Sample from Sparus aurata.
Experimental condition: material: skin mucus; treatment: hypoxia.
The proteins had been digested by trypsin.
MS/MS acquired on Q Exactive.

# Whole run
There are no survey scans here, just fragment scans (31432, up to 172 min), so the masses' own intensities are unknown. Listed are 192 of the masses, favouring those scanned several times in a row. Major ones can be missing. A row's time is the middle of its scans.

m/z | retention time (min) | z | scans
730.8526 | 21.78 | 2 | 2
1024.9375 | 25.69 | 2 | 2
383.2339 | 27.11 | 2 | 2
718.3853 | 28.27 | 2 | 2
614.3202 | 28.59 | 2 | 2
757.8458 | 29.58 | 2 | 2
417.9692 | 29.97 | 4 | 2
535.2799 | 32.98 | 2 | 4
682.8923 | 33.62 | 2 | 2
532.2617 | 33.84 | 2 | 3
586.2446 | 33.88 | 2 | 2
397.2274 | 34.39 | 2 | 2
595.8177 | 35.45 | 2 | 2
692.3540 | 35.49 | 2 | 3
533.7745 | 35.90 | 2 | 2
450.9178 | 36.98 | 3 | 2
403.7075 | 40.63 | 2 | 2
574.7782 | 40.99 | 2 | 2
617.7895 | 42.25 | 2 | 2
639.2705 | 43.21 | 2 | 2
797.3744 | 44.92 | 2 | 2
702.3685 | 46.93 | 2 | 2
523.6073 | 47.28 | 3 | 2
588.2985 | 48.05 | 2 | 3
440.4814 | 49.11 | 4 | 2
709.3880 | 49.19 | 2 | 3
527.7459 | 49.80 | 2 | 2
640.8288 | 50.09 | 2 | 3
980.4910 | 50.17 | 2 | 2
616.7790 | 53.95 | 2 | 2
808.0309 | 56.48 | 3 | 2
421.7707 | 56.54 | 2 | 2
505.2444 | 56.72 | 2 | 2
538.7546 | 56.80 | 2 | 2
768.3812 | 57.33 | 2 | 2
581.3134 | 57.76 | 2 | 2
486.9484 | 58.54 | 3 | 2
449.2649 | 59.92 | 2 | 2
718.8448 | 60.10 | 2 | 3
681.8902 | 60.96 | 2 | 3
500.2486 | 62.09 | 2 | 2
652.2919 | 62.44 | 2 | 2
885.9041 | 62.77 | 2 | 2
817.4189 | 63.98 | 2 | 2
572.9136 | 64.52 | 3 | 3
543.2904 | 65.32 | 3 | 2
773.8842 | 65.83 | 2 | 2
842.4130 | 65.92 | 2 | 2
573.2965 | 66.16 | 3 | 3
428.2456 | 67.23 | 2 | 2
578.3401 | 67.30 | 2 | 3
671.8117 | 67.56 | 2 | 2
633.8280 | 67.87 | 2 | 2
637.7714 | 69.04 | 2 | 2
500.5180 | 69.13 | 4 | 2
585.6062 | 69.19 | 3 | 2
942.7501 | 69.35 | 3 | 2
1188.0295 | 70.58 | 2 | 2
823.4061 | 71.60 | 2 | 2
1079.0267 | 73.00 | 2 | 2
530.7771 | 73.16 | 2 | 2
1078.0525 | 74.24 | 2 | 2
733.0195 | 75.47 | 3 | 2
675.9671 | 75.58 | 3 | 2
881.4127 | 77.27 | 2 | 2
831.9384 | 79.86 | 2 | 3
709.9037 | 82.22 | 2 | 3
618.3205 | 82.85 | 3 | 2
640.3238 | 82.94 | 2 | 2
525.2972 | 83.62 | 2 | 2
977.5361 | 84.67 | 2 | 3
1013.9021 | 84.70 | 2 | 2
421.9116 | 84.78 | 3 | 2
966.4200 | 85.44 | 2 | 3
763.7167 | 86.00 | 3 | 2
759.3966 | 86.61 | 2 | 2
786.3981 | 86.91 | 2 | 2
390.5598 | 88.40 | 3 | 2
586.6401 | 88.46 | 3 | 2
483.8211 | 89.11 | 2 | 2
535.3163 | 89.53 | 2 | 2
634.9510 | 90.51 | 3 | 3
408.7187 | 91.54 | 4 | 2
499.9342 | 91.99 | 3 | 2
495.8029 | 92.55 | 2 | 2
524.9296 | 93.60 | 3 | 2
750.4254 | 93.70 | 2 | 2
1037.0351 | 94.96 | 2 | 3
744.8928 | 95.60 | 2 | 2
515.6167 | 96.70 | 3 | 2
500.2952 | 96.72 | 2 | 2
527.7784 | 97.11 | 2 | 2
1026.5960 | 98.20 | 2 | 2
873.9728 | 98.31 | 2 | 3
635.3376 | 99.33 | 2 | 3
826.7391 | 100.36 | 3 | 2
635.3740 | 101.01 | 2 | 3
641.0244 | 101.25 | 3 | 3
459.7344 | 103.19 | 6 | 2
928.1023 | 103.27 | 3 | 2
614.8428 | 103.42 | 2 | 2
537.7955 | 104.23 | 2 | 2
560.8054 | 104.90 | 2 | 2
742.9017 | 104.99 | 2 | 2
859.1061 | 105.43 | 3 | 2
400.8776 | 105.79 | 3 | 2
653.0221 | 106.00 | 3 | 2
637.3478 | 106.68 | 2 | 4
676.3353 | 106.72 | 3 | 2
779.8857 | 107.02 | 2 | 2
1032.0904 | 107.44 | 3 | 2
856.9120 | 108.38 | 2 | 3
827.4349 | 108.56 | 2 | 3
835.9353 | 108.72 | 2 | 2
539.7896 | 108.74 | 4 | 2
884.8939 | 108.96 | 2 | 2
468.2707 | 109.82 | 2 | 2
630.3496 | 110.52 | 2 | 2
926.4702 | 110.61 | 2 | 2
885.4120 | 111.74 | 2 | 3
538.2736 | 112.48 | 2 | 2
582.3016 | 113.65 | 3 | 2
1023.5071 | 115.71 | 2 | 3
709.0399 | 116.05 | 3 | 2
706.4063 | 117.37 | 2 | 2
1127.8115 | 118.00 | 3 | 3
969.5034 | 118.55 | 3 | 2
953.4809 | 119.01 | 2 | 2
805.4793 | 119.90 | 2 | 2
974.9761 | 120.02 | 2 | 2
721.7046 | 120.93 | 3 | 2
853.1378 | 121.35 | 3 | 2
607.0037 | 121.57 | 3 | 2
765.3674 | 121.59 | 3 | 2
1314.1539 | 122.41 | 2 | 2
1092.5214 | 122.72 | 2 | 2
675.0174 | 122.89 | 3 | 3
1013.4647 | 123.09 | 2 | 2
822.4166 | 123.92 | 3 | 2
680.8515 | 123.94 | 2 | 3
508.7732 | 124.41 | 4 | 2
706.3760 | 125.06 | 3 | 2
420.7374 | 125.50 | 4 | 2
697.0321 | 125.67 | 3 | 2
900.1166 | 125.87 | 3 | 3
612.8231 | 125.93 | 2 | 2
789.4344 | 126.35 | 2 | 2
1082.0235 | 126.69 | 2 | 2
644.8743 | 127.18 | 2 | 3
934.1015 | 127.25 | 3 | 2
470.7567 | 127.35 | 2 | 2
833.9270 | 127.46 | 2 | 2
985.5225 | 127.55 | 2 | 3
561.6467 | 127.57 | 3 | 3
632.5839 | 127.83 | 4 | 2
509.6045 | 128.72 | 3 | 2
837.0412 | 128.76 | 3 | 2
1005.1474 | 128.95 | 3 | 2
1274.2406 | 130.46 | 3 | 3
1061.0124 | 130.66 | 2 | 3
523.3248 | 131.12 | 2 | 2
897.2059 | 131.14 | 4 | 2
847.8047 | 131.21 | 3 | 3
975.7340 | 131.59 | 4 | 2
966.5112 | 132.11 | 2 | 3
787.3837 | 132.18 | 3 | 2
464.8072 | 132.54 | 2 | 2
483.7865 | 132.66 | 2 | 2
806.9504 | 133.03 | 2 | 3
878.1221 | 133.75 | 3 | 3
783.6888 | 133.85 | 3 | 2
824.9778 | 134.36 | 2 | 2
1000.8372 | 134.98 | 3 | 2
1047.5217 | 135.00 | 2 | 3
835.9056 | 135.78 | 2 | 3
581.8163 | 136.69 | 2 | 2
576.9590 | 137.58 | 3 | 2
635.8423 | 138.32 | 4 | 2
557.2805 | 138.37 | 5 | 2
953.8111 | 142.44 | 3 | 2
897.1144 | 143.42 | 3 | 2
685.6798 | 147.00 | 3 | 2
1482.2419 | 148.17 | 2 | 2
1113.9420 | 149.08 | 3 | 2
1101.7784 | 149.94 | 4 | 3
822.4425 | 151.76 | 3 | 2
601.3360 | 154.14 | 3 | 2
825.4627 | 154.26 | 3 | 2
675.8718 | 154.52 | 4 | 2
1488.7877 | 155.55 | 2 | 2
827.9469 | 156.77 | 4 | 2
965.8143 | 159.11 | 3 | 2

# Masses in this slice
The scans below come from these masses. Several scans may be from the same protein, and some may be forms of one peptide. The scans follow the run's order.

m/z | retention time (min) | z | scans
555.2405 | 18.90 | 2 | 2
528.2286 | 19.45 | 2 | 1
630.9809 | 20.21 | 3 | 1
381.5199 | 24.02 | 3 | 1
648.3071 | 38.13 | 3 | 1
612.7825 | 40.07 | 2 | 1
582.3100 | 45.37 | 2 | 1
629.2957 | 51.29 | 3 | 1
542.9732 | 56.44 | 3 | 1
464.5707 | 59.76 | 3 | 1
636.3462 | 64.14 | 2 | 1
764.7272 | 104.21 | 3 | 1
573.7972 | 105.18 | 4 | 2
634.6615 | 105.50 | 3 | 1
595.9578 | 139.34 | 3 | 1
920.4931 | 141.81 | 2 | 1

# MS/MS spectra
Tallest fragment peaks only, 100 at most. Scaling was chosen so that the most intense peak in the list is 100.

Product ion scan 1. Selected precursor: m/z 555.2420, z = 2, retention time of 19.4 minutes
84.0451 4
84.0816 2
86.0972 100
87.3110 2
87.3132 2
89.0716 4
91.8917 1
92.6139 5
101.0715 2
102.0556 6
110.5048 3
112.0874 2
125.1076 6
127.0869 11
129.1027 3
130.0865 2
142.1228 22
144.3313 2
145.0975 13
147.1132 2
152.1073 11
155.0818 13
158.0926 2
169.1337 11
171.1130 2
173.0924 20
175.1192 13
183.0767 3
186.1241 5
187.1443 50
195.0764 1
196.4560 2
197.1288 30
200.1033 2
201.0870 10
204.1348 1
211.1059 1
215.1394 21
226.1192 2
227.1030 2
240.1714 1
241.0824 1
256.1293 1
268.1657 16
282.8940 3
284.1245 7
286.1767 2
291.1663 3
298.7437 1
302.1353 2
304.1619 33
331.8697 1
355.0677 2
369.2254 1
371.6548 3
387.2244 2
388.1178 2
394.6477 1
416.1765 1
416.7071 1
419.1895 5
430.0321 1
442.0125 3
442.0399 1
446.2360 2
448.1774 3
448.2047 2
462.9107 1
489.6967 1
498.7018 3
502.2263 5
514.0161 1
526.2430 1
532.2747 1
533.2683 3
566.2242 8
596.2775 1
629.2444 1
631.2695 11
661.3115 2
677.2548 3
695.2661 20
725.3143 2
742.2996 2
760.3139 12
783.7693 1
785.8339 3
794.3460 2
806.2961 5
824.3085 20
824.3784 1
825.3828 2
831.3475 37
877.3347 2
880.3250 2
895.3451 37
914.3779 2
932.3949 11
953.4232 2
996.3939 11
Marked peaks:
86.0972 L/I immonium
187.1443 a2+
895.3451 y7+
831.3475 y7-CH4SO+
304.1619 y2+
197.1288 b2-H2O+
215.1394 b2+
824.3085 y6+
173.0924 internal TA
695.2661 y5+
268.1657 b3-H2O+
175.1192 y1+
145.0975 internal TA-CO
760.3139 y6-CH4SO+
631.2695 y5-CH4SO+
932.3949 y8-CH4SO+
996.3939 y8+
201.0870 internal AE
566.2242 y4+
102.0556 E immonium
419.1895 y3+
502.2263 y4-CH4SO+
806.2961 y6-H2O+
84.0451 E-H2O immonium
498.7018 y8++
677.2548 y5-H2O+
183.0767 internal AE-H2O
448.1774 y7++
302.1353 internal TAE
158.0926 y1-NH3+
286.1767 b3+
877.3347 y7-H2O+
112.0874 R-NH3 immonium
489.6967 y8-H2O++
416.1765 y7-CH4SO++
Proposed peptide: LTAEEM[+15.9949]DER 0.99
Likely interfering peptide: GPEVEM[+15.9949]SASGK, 2+, precursor 554.25. Ions: y1+ 147.1132, b2+ 155.0818, y2+ 204.1348, b3+ 284.1245, y3+ 291.1663, y7+ 725.3143, y8+ 824.3784, y9+ 953.4232

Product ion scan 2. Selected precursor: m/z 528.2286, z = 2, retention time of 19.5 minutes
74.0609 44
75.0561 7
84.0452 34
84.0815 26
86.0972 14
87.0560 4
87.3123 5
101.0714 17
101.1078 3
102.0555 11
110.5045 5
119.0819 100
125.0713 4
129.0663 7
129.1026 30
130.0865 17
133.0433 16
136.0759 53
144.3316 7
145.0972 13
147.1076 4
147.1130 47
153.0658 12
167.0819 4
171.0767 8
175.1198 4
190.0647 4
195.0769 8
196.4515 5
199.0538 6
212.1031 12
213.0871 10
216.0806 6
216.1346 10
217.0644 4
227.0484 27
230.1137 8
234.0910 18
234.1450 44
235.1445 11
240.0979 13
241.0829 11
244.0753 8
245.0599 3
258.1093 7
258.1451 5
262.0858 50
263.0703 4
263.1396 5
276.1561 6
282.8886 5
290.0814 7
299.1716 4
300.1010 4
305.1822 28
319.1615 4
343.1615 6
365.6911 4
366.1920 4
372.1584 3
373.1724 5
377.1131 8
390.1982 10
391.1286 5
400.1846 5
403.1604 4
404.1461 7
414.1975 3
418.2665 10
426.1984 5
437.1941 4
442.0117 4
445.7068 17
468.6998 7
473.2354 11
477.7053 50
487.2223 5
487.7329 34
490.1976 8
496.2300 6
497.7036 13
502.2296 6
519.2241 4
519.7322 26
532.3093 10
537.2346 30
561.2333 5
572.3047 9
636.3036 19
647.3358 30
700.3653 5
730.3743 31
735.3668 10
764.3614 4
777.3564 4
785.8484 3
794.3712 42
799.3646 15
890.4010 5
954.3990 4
Marked peaks:
262.0858 b2+
477.7053 y8++
147.1130 y1+
234.1450 y2+
74.0609 a1+
794.3712 y7+
730.3743 y7-CH4SO+
647.3358 y6+
129.1026 y1-H2O+
305.1822 y3+
84.0815 K-NH3 immonium
234.0910 a2+
445.7068 y8-CH4SO++
130.0865 y1-NH3+
133.0433 C(cam) immonium
86.0972 L/I immonium
532.3093 y5+
216.1346 y2-H2O+
418.2665 y4+
490.1976 internal M[+15.9949]DNL
244.0753 b2-H2O+
377.1131 internal M[+15.9949]DN
468.6998 y8-H2O++
496.2300 p-CH4SO++
343.1615 internal DNL
258.1451 y5-NH3++
890.4010 y8-CH4SO+
954.3990 y8+
87.0560 N immonium
299.1716 internal NLA
519.2241 p-H2O++
414.1975 internal DNLA
101.1078 K immonium
Proposed peptide: TC[+57.0215]M[+15.9949]DNLASK 0.99

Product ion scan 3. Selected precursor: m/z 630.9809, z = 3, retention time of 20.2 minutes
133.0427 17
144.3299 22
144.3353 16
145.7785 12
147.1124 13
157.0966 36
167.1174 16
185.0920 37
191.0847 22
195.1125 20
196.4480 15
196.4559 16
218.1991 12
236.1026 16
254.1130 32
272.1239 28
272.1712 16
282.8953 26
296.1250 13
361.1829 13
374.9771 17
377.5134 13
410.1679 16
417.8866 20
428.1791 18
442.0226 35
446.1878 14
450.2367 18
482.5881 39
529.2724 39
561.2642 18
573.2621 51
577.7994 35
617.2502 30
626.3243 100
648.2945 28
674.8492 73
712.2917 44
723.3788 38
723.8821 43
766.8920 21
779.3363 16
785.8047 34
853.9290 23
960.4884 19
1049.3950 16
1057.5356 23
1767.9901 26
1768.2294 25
Marked peaks:
626.3243 y12++
674.8492 y13++
723.8821 y14++ isotope
529.2724 y10++
723.3788 y14++
185.0920 b2+
157.0966 a2+
577.7994 y11++
254.1130 b3-H2O+
272.1239 b3+
853.9290 y17++
1057.5356 y10+
766.8920 y15++
195.1125 internal PP
960.4884 y9+
428.1791 b5-H2O+
167.1174 internal PP-CO
272.1712 y2+
446.1878 b5+
Proposed peptide: SPSSSPPPPPPSSSSSRPR 0.99

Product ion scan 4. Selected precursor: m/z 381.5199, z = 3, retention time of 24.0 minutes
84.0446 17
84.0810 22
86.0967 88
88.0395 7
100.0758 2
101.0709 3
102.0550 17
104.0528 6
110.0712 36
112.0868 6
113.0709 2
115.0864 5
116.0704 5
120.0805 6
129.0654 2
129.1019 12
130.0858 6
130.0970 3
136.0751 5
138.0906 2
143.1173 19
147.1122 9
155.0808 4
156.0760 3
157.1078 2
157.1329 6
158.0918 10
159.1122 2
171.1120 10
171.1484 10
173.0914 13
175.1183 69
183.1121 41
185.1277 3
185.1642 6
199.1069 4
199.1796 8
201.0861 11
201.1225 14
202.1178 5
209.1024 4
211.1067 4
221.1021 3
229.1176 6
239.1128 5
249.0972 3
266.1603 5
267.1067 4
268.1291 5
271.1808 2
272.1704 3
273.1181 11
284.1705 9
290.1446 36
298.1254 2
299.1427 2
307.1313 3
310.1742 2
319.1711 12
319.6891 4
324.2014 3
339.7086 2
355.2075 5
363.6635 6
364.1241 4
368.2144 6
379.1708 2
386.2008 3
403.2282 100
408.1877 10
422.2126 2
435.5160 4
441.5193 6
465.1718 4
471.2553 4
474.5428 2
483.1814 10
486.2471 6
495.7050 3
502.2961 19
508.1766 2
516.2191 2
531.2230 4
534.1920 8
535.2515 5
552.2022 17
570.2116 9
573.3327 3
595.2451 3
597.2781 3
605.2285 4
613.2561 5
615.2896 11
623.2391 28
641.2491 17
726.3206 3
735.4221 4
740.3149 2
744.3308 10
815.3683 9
Marked peaks:
110.0712 H immonium
84.0810 K-NH3 immonium
102.0550 a1+
84.0446 E-H2O immonium
201.1225 a2+
129.1019 y1-H2O+
615.2896 y5+
744.3308 y6+
408.1877 y7++
284.1705 y2+
147.1122 y1+
815.3683 y7+
363.6635 y6-H2O++
229.1176 b2+
486.2471 y4+
104.0528 M immonium
130.0858 y1-NH3+
266.1603 y2-H2O+
355.2075 y3+
211.1067 b2-H2O+
597.2781 y5-H2O+
726.3206 y6-H2O+
299.1427 y5-H2O++
310.1742 b3-H2O+
Proposed peptide: EVVAEEMAHK 0.90

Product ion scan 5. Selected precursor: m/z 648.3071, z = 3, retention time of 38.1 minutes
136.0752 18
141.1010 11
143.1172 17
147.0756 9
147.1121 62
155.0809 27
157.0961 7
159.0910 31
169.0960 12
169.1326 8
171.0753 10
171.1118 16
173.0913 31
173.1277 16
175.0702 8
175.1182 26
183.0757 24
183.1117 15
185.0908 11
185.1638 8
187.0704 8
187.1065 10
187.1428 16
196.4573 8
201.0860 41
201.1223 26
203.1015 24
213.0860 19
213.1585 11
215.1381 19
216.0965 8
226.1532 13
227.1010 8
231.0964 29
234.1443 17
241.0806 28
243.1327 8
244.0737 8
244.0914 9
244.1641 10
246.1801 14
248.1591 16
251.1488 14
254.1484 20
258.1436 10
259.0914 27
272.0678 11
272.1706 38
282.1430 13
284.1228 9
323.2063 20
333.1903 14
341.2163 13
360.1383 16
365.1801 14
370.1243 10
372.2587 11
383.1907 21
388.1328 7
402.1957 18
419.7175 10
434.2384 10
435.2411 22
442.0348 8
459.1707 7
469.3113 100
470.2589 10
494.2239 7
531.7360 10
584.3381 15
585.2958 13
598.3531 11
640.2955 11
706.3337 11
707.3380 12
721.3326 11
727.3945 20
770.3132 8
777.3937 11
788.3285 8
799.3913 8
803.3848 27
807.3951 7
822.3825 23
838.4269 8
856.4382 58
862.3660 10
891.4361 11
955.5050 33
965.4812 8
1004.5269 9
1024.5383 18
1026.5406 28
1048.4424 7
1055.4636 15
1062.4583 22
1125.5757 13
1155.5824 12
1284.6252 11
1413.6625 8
Marked peaks:
469.3113 y4+
147.1121 y1+
856.4382 y7+
201.0860 b2+
955.5050 y8+
173.0913 a2+
1026.5406 y9+
183.0757 b2-H2O+
822.3825 y14++
383.1907 b4-H2O+
727.3945 y6+
323.2063 internal PPK
360.1383 internal TEE
282.1430 b3-H2O+
707.3380 y12++
1155.5824 y10+
372.2587 y3+
598.3531 y5+
1284.6252 y11+
419.7175 y7-H2O++
370.1243 internal EEE-H2O
838.4269 y7-H2O+
788.3285 b7+
770.3132 b7-H2O+
1413.6625 y12+
459.1707 internal EEEA
388.1328 internal EEE
Proposed peptide: EAVTEEEEAVEEEPPKK 0.99

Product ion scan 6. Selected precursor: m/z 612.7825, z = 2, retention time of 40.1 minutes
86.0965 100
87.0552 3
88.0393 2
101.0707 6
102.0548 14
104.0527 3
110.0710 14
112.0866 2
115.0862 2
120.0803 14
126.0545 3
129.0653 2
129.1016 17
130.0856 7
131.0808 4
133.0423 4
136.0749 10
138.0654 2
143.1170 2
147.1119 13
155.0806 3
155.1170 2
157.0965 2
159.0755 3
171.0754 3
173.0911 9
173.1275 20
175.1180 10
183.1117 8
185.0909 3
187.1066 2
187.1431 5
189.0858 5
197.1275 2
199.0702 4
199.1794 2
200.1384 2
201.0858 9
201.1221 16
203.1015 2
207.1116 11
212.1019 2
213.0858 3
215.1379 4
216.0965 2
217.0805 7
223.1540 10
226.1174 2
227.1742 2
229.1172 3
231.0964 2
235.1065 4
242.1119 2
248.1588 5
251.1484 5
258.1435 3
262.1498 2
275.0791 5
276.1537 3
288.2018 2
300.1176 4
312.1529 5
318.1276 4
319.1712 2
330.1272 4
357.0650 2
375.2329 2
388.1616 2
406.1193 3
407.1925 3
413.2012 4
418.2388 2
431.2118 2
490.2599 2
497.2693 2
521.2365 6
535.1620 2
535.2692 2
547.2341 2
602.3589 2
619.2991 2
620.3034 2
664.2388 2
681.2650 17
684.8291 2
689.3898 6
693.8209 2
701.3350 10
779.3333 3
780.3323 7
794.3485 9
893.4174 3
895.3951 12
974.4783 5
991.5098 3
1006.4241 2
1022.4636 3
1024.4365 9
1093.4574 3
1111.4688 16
Marked peaks:
86.0965 L/I immonium
173.1275 a2+
129.1016 y1-H2O+
681.2650 y5+
201.1221 b2+
1111.4688 y9+
102.0548 E immonium
147.1119 y1+
895.3951 y7+
1024.4365 y8+
794.3485 y6+
183.1117 b2-H2O+
130.0856 y1-NH3+
217.0805 internal SE
521.2365 y4+
187.1431 internal TI-CO
312.1529 b3-H2O+
189.0858 internal SE-CO
275.0791 internal C[+57.0215]N
318.1276 internal SET
215.1379 internal TI
133.0423 C(cam) immonium
300.1176 internal SET-H2O
413.2012 b4-H2O+
199.0702 internal SE-H2O
1093.4574 y9-H2O+
258.1435 y2-H2O+
87.0552 N immonium
213.0858 internal ET-H2O
104.0527 M immonium
407.1925 y3+
276.1537 y2+
406.1193 internal C[+57.0215]NM
664.2388 y5-NH3+
203.1015 internal ET-CO
197.1275 internal TI-H2O
547.2341 y9-H2O++
1006.4241 y8-H2O+
388.1616 internal IC[+57.0215]N
231.0964 internal ET
535.1620 internal C[+57.0215]NME
431.2118 b4+
Proposed peptide: ISETIC[+57.0215]NMEK 0.99
Likely interfering peptide: AEEIC[+57.0215]EDISR, 2+, precursor 611.27. Ions: y1+ 175.1180, b2+ 201.0858, y2+ 262.1498, b3+ 330.1272, y3+ 375.2329, y4+ 490.2599, y5+ 619.2991, y6+ 779.3333

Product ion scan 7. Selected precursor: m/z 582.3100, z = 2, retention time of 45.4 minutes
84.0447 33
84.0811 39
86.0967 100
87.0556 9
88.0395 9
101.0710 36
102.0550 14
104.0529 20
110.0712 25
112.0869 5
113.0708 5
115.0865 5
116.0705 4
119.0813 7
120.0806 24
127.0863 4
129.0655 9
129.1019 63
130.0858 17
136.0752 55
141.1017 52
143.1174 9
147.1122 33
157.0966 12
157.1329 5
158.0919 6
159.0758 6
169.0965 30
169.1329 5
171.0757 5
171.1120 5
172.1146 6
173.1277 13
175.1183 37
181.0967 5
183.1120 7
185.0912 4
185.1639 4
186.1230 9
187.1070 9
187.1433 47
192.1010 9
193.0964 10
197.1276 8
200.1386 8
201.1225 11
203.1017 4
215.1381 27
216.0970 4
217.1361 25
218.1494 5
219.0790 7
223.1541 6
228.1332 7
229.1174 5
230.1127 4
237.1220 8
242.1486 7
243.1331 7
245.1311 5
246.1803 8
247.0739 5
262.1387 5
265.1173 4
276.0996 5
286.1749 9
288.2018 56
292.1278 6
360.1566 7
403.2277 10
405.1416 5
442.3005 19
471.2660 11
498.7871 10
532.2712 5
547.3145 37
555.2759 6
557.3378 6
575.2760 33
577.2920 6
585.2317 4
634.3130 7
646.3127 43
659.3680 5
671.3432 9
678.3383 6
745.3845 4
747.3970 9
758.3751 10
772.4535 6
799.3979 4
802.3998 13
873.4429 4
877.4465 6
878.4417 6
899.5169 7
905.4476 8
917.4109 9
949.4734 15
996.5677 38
Marked peaks:
86.0967 L/I immonium
129.1019 y1-H2O+
187.1433 a2+
84.0811 K-NH3 immonium
101.0710 Q immonium
84.0447 Q-NH3 immonium
147.1122 y1+
215.1381 b2+
104.0529 M immonium
130.0858 y1-NH3+
949.4734 y9+
201.1225 y2-NH3+
87.0556 N immonium
286.1749 b3+
747.3970 y7+
197.1276 b2-H2O+
200.1386 y2-H2O+
634.3130 y6+
878.4417 y8+
218.1494 y2+
Proposed peptide: TLAMLQNSSAK 0.99
Likely interfering peptide: YQEM[+15.9949]QSSAGVAGDDLR, 3+, precursor 581.59. Ions: y1+ 175.1183, y2+ 288.2018, b2+ 292.1278, y3+ 403.2277, y5+ 575.2760, y6+ 646.3127, y7+ 745.3845, y8+ 802.3998, y9+ 873.4429

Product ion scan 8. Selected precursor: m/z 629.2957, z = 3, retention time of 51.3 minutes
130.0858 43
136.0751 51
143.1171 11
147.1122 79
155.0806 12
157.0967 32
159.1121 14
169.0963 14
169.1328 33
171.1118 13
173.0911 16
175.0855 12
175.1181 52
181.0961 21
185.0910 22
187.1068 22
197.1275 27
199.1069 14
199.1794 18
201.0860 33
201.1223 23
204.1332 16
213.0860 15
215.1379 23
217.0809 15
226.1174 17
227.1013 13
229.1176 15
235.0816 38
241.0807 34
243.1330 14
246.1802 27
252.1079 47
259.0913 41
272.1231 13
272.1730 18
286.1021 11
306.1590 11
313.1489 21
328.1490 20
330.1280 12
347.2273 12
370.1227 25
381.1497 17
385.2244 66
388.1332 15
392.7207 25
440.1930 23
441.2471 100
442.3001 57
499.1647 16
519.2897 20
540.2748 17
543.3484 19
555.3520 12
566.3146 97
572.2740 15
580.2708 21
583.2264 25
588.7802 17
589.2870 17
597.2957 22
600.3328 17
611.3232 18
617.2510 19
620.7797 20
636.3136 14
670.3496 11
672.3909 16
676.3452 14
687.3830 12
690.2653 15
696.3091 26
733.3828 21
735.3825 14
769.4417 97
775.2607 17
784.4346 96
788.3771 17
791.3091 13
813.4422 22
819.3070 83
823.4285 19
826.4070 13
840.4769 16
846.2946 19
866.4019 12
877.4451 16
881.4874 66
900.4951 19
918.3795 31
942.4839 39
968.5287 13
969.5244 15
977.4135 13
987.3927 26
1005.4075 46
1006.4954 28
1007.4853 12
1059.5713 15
Marked peaks:
769.4417 y7+
147.1122 y1+
385.2244 y7++
442.3001 y4+
130.0858 y1-NH3+
259.0913 b2+
241.0807 b2-H2O+
246.1802 y2+
370.1227 b3-H2O+
328.1490 internal PET
846.2946 b7+
543.3484 y5+
775.2607 b6+
672.3909 y6+
840.4769 y8+
499.1647 b4-H2O+
388.1332 b3+
969.5244 y9+
272.1231 internal EAA
330.1280 internal EEA
Proposed peptide: EEEEEEAAEAPETPVVK 0.90

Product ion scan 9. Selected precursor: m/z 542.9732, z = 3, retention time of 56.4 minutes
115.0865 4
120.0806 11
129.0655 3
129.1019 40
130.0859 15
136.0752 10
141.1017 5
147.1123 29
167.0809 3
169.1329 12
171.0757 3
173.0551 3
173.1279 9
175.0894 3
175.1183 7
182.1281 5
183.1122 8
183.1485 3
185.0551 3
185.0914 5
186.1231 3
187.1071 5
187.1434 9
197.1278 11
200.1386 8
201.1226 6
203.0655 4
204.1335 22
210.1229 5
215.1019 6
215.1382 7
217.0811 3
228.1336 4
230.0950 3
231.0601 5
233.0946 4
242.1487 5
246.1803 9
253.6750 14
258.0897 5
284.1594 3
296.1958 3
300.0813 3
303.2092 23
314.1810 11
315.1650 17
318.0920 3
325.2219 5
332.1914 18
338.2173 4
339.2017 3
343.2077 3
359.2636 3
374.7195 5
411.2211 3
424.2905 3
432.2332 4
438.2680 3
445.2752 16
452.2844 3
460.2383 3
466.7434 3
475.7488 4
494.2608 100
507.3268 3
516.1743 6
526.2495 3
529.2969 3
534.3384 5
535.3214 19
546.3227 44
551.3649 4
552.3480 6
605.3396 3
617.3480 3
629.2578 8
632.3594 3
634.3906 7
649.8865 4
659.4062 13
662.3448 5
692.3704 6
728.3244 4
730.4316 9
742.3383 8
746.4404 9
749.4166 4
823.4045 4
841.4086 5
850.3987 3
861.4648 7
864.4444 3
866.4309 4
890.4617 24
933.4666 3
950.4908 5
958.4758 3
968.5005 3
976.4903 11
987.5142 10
Marked peaks:
546.3227 y5+
129.1019 y1-H2O+
147.1123 y1+
204.1335 y2+
535.3214 b5-NH3+
332.1914 y3+
315.1650 y3-NH3+
445.2752 y4+
130.0859 y1-NH3+
659.4062 y6+
314.1810 y3-H2O+
976.4903 y9+
746.4404 y7+
200.1386 a2+
861.4648 y8+
634.3906 b6-NH3+
552.3480 b5+
534.3384 b5-H2O+
374.7195 b7-H2O++
325.2219 internal VKP
187.1071 y2-NH3+
950.4908 b9-H2O+
210.1229 b2-H2O+
432.2332 b8-H2O++
228.1336 b2+
475.7488 b9-H2O++
338.2173 b3-H2O+
749.4166 b7-NH3+
864.4444 b8-NH3+
411.2211 internal PVVD
318.0920 internal DDS
300.0813 internal DDS-H2O
186.1231 y2-H2O+
526.2495 internal PVVDD
296.1958 internal PVV
424.2905 internal VKPV
968.5005 b9+
958.4758 y9-H2O+
529.2969 y5-NH3+
339.2017 b3-NH3+
Proposed peptide: QVKPVVDDSLTLQGK 0.99
Likely interfering peptide: VPC[+57.0215]EEILVK, 2+, precursor 543.79. Ions: b2+ 197.1278, y2+ 246.1803, y3+ 359.2636, b6+ 728.3244, y6+ 730.4316, b7+ 841.4086, y7+ 890.4617, y8+ 987.5142

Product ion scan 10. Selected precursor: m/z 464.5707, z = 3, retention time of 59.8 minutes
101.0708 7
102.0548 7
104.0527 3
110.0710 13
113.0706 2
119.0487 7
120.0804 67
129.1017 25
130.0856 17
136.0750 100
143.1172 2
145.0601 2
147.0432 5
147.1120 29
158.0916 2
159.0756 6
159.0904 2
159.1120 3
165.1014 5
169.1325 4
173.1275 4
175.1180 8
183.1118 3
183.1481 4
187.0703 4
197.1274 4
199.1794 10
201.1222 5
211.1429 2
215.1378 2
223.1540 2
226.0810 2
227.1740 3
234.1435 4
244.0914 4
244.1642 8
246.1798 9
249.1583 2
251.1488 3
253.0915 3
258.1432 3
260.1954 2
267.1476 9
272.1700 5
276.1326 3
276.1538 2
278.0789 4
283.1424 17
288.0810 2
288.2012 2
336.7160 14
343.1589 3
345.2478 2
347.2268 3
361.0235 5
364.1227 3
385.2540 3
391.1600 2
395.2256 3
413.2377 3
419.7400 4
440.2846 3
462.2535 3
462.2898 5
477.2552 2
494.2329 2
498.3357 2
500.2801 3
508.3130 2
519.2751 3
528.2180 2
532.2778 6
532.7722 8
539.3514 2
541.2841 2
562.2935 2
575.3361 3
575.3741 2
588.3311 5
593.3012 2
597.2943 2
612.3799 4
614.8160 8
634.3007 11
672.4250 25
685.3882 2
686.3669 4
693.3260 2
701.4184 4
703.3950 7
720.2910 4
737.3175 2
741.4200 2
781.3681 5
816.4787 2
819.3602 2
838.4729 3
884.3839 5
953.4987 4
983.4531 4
Marked peaks:
136.0750 Y immonium
120.0804 F immonium
147.1120 y1+
129.1017 y1-H2O+
130.0856 y1-NH3+
283.1424 a2+
110.0710 H immonium
246.1798 y2+
532.7722 y9-NH3++
614.8160 y10++
101.0708 Q immonium
102.0548 E immonium
532.2778 y9-H2O++
588.3311 y5+
244.0914 internal QD
419.7400 y7++
701.4184 y6+
953.4987 y8+
173.1275 y3++
838.4729 y7+
343.1589 internal NEV
251.1488 internal HI
253.0915 internal DH
276.1326 internal FQ
477.2552 y8++
345.2478 y3+
528.2180 internal FQDH
223.1540 internal HI-CO
391.1600 internal FQD
494.2329 internal QDHI
541.2841 y9++
Proposed peptide: YFQDHINEVVK 0.99

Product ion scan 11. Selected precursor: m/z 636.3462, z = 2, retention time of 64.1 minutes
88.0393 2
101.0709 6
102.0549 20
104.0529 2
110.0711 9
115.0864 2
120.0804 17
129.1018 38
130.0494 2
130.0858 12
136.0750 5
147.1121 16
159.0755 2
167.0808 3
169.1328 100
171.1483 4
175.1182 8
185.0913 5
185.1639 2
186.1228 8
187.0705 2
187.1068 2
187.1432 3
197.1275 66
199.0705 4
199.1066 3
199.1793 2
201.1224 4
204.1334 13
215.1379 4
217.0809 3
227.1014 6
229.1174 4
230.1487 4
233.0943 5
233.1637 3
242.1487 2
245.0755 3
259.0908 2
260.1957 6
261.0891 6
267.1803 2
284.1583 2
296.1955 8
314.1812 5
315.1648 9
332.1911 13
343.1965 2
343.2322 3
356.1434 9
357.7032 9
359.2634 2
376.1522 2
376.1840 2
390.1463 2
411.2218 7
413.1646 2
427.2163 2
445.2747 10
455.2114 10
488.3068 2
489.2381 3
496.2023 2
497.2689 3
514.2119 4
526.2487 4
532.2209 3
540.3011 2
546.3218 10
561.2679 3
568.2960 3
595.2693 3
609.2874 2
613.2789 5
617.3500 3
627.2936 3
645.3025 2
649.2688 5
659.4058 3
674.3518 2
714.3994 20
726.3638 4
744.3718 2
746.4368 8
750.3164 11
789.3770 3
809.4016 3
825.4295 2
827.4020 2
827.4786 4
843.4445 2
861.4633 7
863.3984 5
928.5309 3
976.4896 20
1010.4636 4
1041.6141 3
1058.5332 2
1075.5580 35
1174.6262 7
Against scan 9, the neutral mass is about 355.22 Da lighter. The peaks in common include that scan's y2+, y3+, y4+, y5+, y6+, y7+, y8+ and y9+. Moved by the same mass: scan 9's b5+ to 197.1275 (b2+ here), b9+ to 613.2789 (b6+ here).
Marked peaks:
169.1328 a2+
197.1275 b2+
129.1018 y1-H2O+
1075.5580 y10+
976.4896 y9+
147.1121 y1+
332.1911 y3+
204.1334 y2+
130.0858 y1-NH3+
445.2747 y4+
546.3218 y5+
315.1648 y3-NH3+
746.4368 y7+
296.1955 b3+
186.1228 y2-H2O+
861.4633 y8+
411.2218 b4+
1174.6262 y11+
101.0709 Q immonium
314.1812 y3-H2O+
613.2789 b6+
201.1224 internal SL
526.2487 b5+
215.1379 internal LT
726.3638 b7+
595.2693 b6-H2O+
187.1432 internal LT-CO
809.4016 b8-H2O+
659.4058 y6+
1058.5332 y10-NH3+
88.0393 D immonium
242.1487 internal LQ
187.1068 y2-NH3+
343.1965 internal TLQ
Proposed peptide: PVVDDSLTLQGK 0.99

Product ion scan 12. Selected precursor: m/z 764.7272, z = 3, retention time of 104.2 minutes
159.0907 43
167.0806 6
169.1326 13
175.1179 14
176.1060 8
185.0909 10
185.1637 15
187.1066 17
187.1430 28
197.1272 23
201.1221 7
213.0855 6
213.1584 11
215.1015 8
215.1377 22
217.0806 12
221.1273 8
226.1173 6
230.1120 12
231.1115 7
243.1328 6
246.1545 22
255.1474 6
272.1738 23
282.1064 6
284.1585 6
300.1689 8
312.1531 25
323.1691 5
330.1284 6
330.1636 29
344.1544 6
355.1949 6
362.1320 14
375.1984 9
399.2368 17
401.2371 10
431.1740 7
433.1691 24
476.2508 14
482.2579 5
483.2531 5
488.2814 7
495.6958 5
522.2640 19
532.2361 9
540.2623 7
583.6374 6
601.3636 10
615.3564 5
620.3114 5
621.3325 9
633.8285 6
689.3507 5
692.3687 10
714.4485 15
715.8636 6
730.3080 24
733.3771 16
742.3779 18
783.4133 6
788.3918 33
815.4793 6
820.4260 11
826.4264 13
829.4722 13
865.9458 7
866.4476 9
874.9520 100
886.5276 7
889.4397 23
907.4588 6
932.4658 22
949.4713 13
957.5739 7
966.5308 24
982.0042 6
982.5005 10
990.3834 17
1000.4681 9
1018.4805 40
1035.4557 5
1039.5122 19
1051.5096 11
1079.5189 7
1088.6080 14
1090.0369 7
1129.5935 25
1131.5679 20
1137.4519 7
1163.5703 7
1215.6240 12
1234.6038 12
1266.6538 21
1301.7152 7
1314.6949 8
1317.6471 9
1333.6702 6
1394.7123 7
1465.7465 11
Marked peaks:
874.9520 y15++
330.1636 b3+
187.1430 a2+
1129.5935 y9+
312.1531 b3-H2O+
966.5308 y8+
197.1272 b2-H2O+
932.4658 y16++
215.1377 b2+
246.1545 y2+
1266.6538 y10+
1039.5122 y18++
733.3771 y12++
714.4485 y6+
175.1179 y1+
829.4722 y7+
826.4264 y14++
1465.7465 y12+
601.3636 y5+
982.5005 y17++ isotope
866.4476 y15-NH3++
375.1984 y3+
488.2814 y4+
1394.7123 y11+
1163.5703 b11+
865.9458 y15-H2O++
431.1740 internal TDVD
1090.0369 y19++
330.1284 internal DVD
633.8285 y10++
982.0042 y17++
284.1585 internal PSV
355.1949 internal PSVA
620.3114 internal PSVAQH
483.2531 internal PSVAQ
689.3507 y11-NH3++
Proposed peptide: LTDVDPSVAQHYHDILLEAR 0.99

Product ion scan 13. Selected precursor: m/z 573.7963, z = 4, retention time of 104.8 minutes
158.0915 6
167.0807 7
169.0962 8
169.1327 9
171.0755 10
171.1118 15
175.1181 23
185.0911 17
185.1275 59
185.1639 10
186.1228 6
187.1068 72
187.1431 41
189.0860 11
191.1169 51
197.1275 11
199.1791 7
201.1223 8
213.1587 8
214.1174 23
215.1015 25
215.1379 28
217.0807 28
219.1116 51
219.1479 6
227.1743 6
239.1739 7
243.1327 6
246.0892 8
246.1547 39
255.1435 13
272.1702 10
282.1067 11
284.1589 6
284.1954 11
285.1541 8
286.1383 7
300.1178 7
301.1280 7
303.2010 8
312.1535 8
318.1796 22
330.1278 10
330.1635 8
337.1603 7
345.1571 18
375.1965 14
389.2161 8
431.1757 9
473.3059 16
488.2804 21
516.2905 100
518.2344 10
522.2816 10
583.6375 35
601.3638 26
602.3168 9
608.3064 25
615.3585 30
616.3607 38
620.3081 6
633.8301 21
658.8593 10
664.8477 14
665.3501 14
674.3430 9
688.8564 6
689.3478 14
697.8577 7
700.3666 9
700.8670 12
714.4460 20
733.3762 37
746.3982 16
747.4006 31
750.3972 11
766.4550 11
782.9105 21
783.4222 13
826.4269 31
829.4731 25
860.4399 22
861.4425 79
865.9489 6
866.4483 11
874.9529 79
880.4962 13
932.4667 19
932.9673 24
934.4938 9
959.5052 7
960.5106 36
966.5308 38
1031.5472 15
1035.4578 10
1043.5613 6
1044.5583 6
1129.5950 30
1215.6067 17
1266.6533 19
Same neutral mass as scan 12, at another charge. The peaks in common include that scan's y8+, y9+, y10+, y10++, y12++, y14++, y15++ and y16++.
Marked peaks:
874.9529 y15++
187.1431 a2+
246.1547 y2+
966.5308 y8+
733.3762 y12++
583.6375 y15+++
826.4269 y14++
1129.5950 y9+
215.1379 b2+
601.3638 y5+
829.4731 y7+
932.9673 y16++ isotope
175.1181 y1+
488.2804 y4+
782.9105 y13++
633.8301 y10++
714.4460 y6+
932.4667 y16++
1266.6533 y10+
689.3478 y11-NH3++
375.1965 y3+
282.1067 internal DPS-H2O
866.4483 y15-H2O++ isotope
197.1275 b2-H2O+
522.2816 y13+++
330.1278 internal DVD
431.1757 internal TDVD
312.1535 b3-H2O+
330.1635 b3+
337.1603 internal AQH
697.8577 y11++
300.1178 internal DPS
865.9489 y15-H2O++
688.8564 y11-H2O++
284.1589 internal PSV
620.3081 internal PSVAQH
158.0915 y1-NH3+
Proposed peptide: LTDVDPSVAQHYHDILLEAR 0.99

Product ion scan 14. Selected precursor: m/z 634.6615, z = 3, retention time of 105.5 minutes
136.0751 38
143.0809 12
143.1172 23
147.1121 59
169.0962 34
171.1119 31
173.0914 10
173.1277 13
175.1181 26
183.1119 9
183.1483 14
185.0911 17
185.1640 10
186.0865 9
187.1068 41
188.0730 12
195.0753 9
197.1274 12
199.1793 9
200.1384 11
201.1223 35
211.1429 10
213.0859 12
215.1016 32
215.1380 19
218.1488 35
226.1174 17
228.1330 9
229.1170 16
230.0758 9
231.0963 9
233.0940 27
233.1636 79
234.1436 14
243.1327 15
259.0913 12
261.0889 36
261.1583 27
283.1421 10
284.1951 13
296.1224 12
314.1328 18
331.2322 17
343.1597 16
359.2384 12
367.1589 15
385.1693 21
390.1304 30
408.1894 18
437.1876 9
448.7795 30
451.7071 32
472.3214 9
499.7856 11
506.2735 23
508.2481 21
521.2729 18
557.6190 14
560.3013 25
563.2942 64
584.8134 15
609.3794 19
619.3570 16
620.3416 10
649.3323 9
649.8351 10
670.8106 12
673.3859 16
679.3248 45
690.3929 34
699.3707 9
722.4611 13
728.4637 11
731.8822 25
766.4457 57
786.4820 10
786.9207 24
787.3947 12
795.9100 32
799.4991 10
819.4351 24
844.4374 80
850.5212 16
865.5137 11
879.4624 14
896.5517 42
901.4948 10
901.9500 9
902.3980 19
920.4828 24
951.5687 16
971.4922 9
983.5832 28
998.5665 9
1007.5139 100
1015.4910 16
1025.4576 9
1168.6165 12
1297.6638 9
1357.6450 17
Marked peaks:
844.4374 y14++
563.2942 y14+++
147.1121 y1+
187.1068 a2+
136.0751 Y immonium
201.1223 y2-NH3+
218.1488 y2+
215.1016 b2+
795.9100 y13++
731.8822 y12++
560.3013 y5+
506.2735 y9-H2O++
331.2322 y3+
673.3859 y6+
343.1597 internal IND
787.3947 y13-NH3++
200.1384 y2-H2O+
901.4948 y8+
901.9500 y15++
Proposed peptide: VDPQNRYQDLINDIAK 0.99

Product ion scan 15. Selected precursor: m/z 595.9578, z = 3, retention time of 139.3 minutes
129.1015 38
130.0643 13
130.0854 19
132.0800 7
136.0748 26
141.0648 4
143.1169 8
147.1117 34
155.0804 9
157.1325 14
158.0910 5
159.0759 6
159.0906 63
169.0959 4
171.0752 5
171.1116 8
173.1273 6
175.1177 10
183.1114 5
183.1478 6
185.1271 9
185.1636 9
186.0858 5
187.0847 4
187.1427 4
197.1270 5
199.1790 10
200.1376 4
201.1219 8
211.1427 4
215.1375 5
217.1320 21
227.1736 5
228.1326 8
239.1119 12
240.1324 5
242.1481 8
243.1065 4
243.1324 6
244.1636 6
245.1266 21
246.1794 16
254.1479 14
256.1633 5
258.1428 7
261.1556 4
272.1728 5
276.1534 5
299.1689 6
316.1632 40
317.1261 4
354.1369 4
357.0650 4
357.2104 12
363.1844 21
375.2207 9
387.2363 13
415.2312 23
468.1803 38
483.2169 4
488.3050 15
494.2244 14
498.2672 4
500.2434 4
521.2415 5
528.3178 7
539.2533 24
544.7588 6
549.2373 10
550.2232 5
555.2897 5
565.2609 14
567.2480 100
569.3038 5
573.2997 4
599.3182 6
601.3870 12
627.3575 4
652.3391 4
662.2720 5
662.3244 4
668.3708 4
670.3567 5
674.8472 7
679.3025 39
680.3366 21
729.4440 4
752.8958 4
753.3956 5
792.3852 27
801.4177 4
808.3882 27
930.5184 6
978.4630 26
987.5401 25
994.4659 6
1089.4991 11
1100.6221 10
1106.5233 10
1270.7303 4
Marked peaks:
567.2480 b5+
159.0906 W immonium
679.3025 y6+
129.1015 y1-H2O+
468.1803 b4+
147.1117 y1+
792.3852 y7+
808.3882 b7+
978.4630 y8+
539.2533 a5+
363.1844 y3+
680.3366 b6+
130.0854 y1-NH3+
565.2609 y5+
494.2244 y4+
239.1119 b2+
1089.4991 y9-NH3+
549.2373 b5-H2O+
1106.5233 y9+
228.1326 internal LN
242.1481 internal IQ
258.1428 y2-H2O+
994.4659 b8+
299.1689 internal LNA
544.7588 y9-H2O++
550.2232 b5-NH3+
186.0858 internal NA
662.2720 y6-NH3+
158.0910 internal NA-CO
276.1534 y2+
354.1369 b3+
317.1261 internal NAM
652.3391 a6+
662.3244 b6-H2O+
200.1376 internal LN-CO
Proposed peptide: HTDNVIQWLNAMSEK 0.99

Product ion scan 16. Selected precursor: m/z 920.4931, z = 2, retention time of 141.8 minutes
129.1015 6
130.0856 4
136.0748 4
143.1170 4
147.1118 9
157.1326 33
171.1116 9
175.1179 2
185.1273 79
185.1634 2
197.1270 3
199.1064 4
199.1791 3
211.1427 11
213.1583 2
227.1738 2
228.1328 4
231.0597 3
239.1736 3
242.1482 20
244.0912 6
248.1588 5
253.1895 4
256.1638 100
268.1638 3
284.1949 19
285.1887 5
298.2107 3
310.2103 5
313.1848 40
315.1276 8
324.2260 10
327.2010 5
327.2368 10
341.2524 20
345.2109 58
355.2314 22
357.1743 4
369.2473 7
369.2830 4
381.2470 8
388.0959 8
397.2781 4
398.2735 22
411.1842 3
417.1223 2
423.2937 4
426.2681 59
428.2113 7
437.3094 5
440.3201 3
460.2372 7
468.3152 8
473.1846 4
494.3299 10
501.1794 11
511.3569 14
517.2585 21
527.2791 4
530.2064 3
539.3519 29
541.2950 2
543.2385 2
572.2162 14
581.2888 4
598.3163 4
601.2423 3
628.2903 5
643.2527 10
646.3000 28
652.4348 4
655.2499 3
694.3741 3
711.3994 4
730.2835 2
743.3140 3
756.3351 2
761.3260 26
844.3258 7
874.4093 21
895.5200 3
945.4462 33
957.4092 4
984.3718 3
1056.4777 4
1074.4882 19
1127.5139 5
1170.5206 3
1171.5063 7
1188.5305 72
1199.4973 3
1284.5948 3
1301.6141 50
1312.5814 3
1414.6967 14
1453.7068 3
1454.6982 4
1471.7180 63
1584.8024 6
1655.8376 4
Marked peaks:
256.1638 b3+
185.1273 b2+
1188.5305 y11+
1471.7180 y14+
426.2681 b5+
345.2109 y3+
1301.6141 y12+
313.1848 internal AAIG
945.4462 y9+
157.1326 a2+
539.3519 b6+
646.3000 y6+
761.3260 y7+
355.2314 internal AIGL
398.2735 a5+
874.4093 y8+
517.2585 y5+
341.2524 a4+
242.1482 internal AIG
1074.4882 y10+
284.1949 internal IGL
1414.6967 y13+
511.3569 a6+
147.1118 y1+
171.1116 internal IG
315.1276 internal NEA
428.2113 internal INEA
1171.5063 y11-NH3+
460.2372 y4+
369.2473 b4+
1584.8024 y15+
129.1015 y1-H2O+
244.0912 internal NE
248.1588 y2+
327.2010 y3-H2O+
628.2903 y6-H2O+
130.0856 y1-NH3+
199.1064 internal PT
143.1170 internal IG-CO
1056.4777 y10-H2O+
1655.8376 y16+
1454.6982 y14-NH3+
228.1328 internal IN
357.1743 internal INE
652.4348 b7+
397.2781 internal IGLI
199.1791 internal LI-CO
1453.7068 y14-H2O+
895.5200 b9+
1284.5948 y12-NH3+
743.3140 y7-H2O+
1170.5206 y11-H2O+
227.1738 internal LI
417.1223 internal DEGD
Proposed peptide: IAAIGLINEALDEGDPTK 0.99

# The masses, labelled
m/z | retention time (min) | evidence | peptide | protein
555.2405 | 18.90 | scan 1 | LTAEEM[+15.9949]DER | IQGAP1
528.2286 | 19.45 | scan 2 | TC[+57.0215]M[+15.9949]DNLASK | IQGAP1
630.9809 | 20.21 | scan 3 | SPSSSPPPPPPSSSSSRPR | FNBP1L
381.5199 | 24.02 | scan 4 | EVVAEEMAHK | FNBP1L
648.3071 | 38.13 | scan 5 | EAVTEEEEAVEEEPPKK | NOP58
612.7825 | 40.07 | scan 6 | ISETIC[+57.0215]NMEK | FNBP1L
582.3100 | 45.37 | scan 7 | TLAMLQNSSAK | IQGAP1
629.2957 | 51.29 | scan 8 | EEEEEEAAEAPETPVVK | NOP58
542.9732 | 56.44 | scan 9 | QVKPVVDDSLTLQGK | IQGAP1
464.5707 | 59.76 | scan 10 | YFQDHINEVVK | IQGAP1
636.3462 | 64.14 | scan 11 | PVVDDSLTLQGK | IQGAP1
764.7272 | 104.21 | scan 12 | LTDVDPSVAQHYHDILLEAR | IQGAP1
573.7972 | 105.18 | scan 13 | LTDVDPSVAQHYHDILLEAR | IQGAP1
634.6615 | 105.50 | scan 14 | VDPQNRYQDLINDIAK | IQGAP1
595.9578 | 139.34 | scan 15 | HTDNVIQWLNAMSEK | IQGAP1
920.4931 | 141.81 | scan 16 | IAAIGLINEALDEGDPTK | IQGAP1

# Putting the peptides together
- Scans 1, 2, 7, 9, 10, 11, 12, 13, 14, 15 and 16: 10 peptides of IQ motif containing GTPase activating protein 1 (IQGAP1, A0A671W1W4). These scans cover residues 24-32, 110-124, 536-584, 828-838, 1437-1451, 1468-1483 and 1529-1537 of its 1653 residues.
- Scans 3, 4 and 6: 3 peptides of Formin binding protein 1-like (FNBP1L, A0A671VM77). These scans cover residues 86-95, 337-355 and 462-471 of its 629 residues.
- Scans 5 and 8: 2 peptides of Nucleolar protein 58 (NOP58, A0A671Z2K8). These scans cover residues 452-468 and 475-491 of its 539 residues.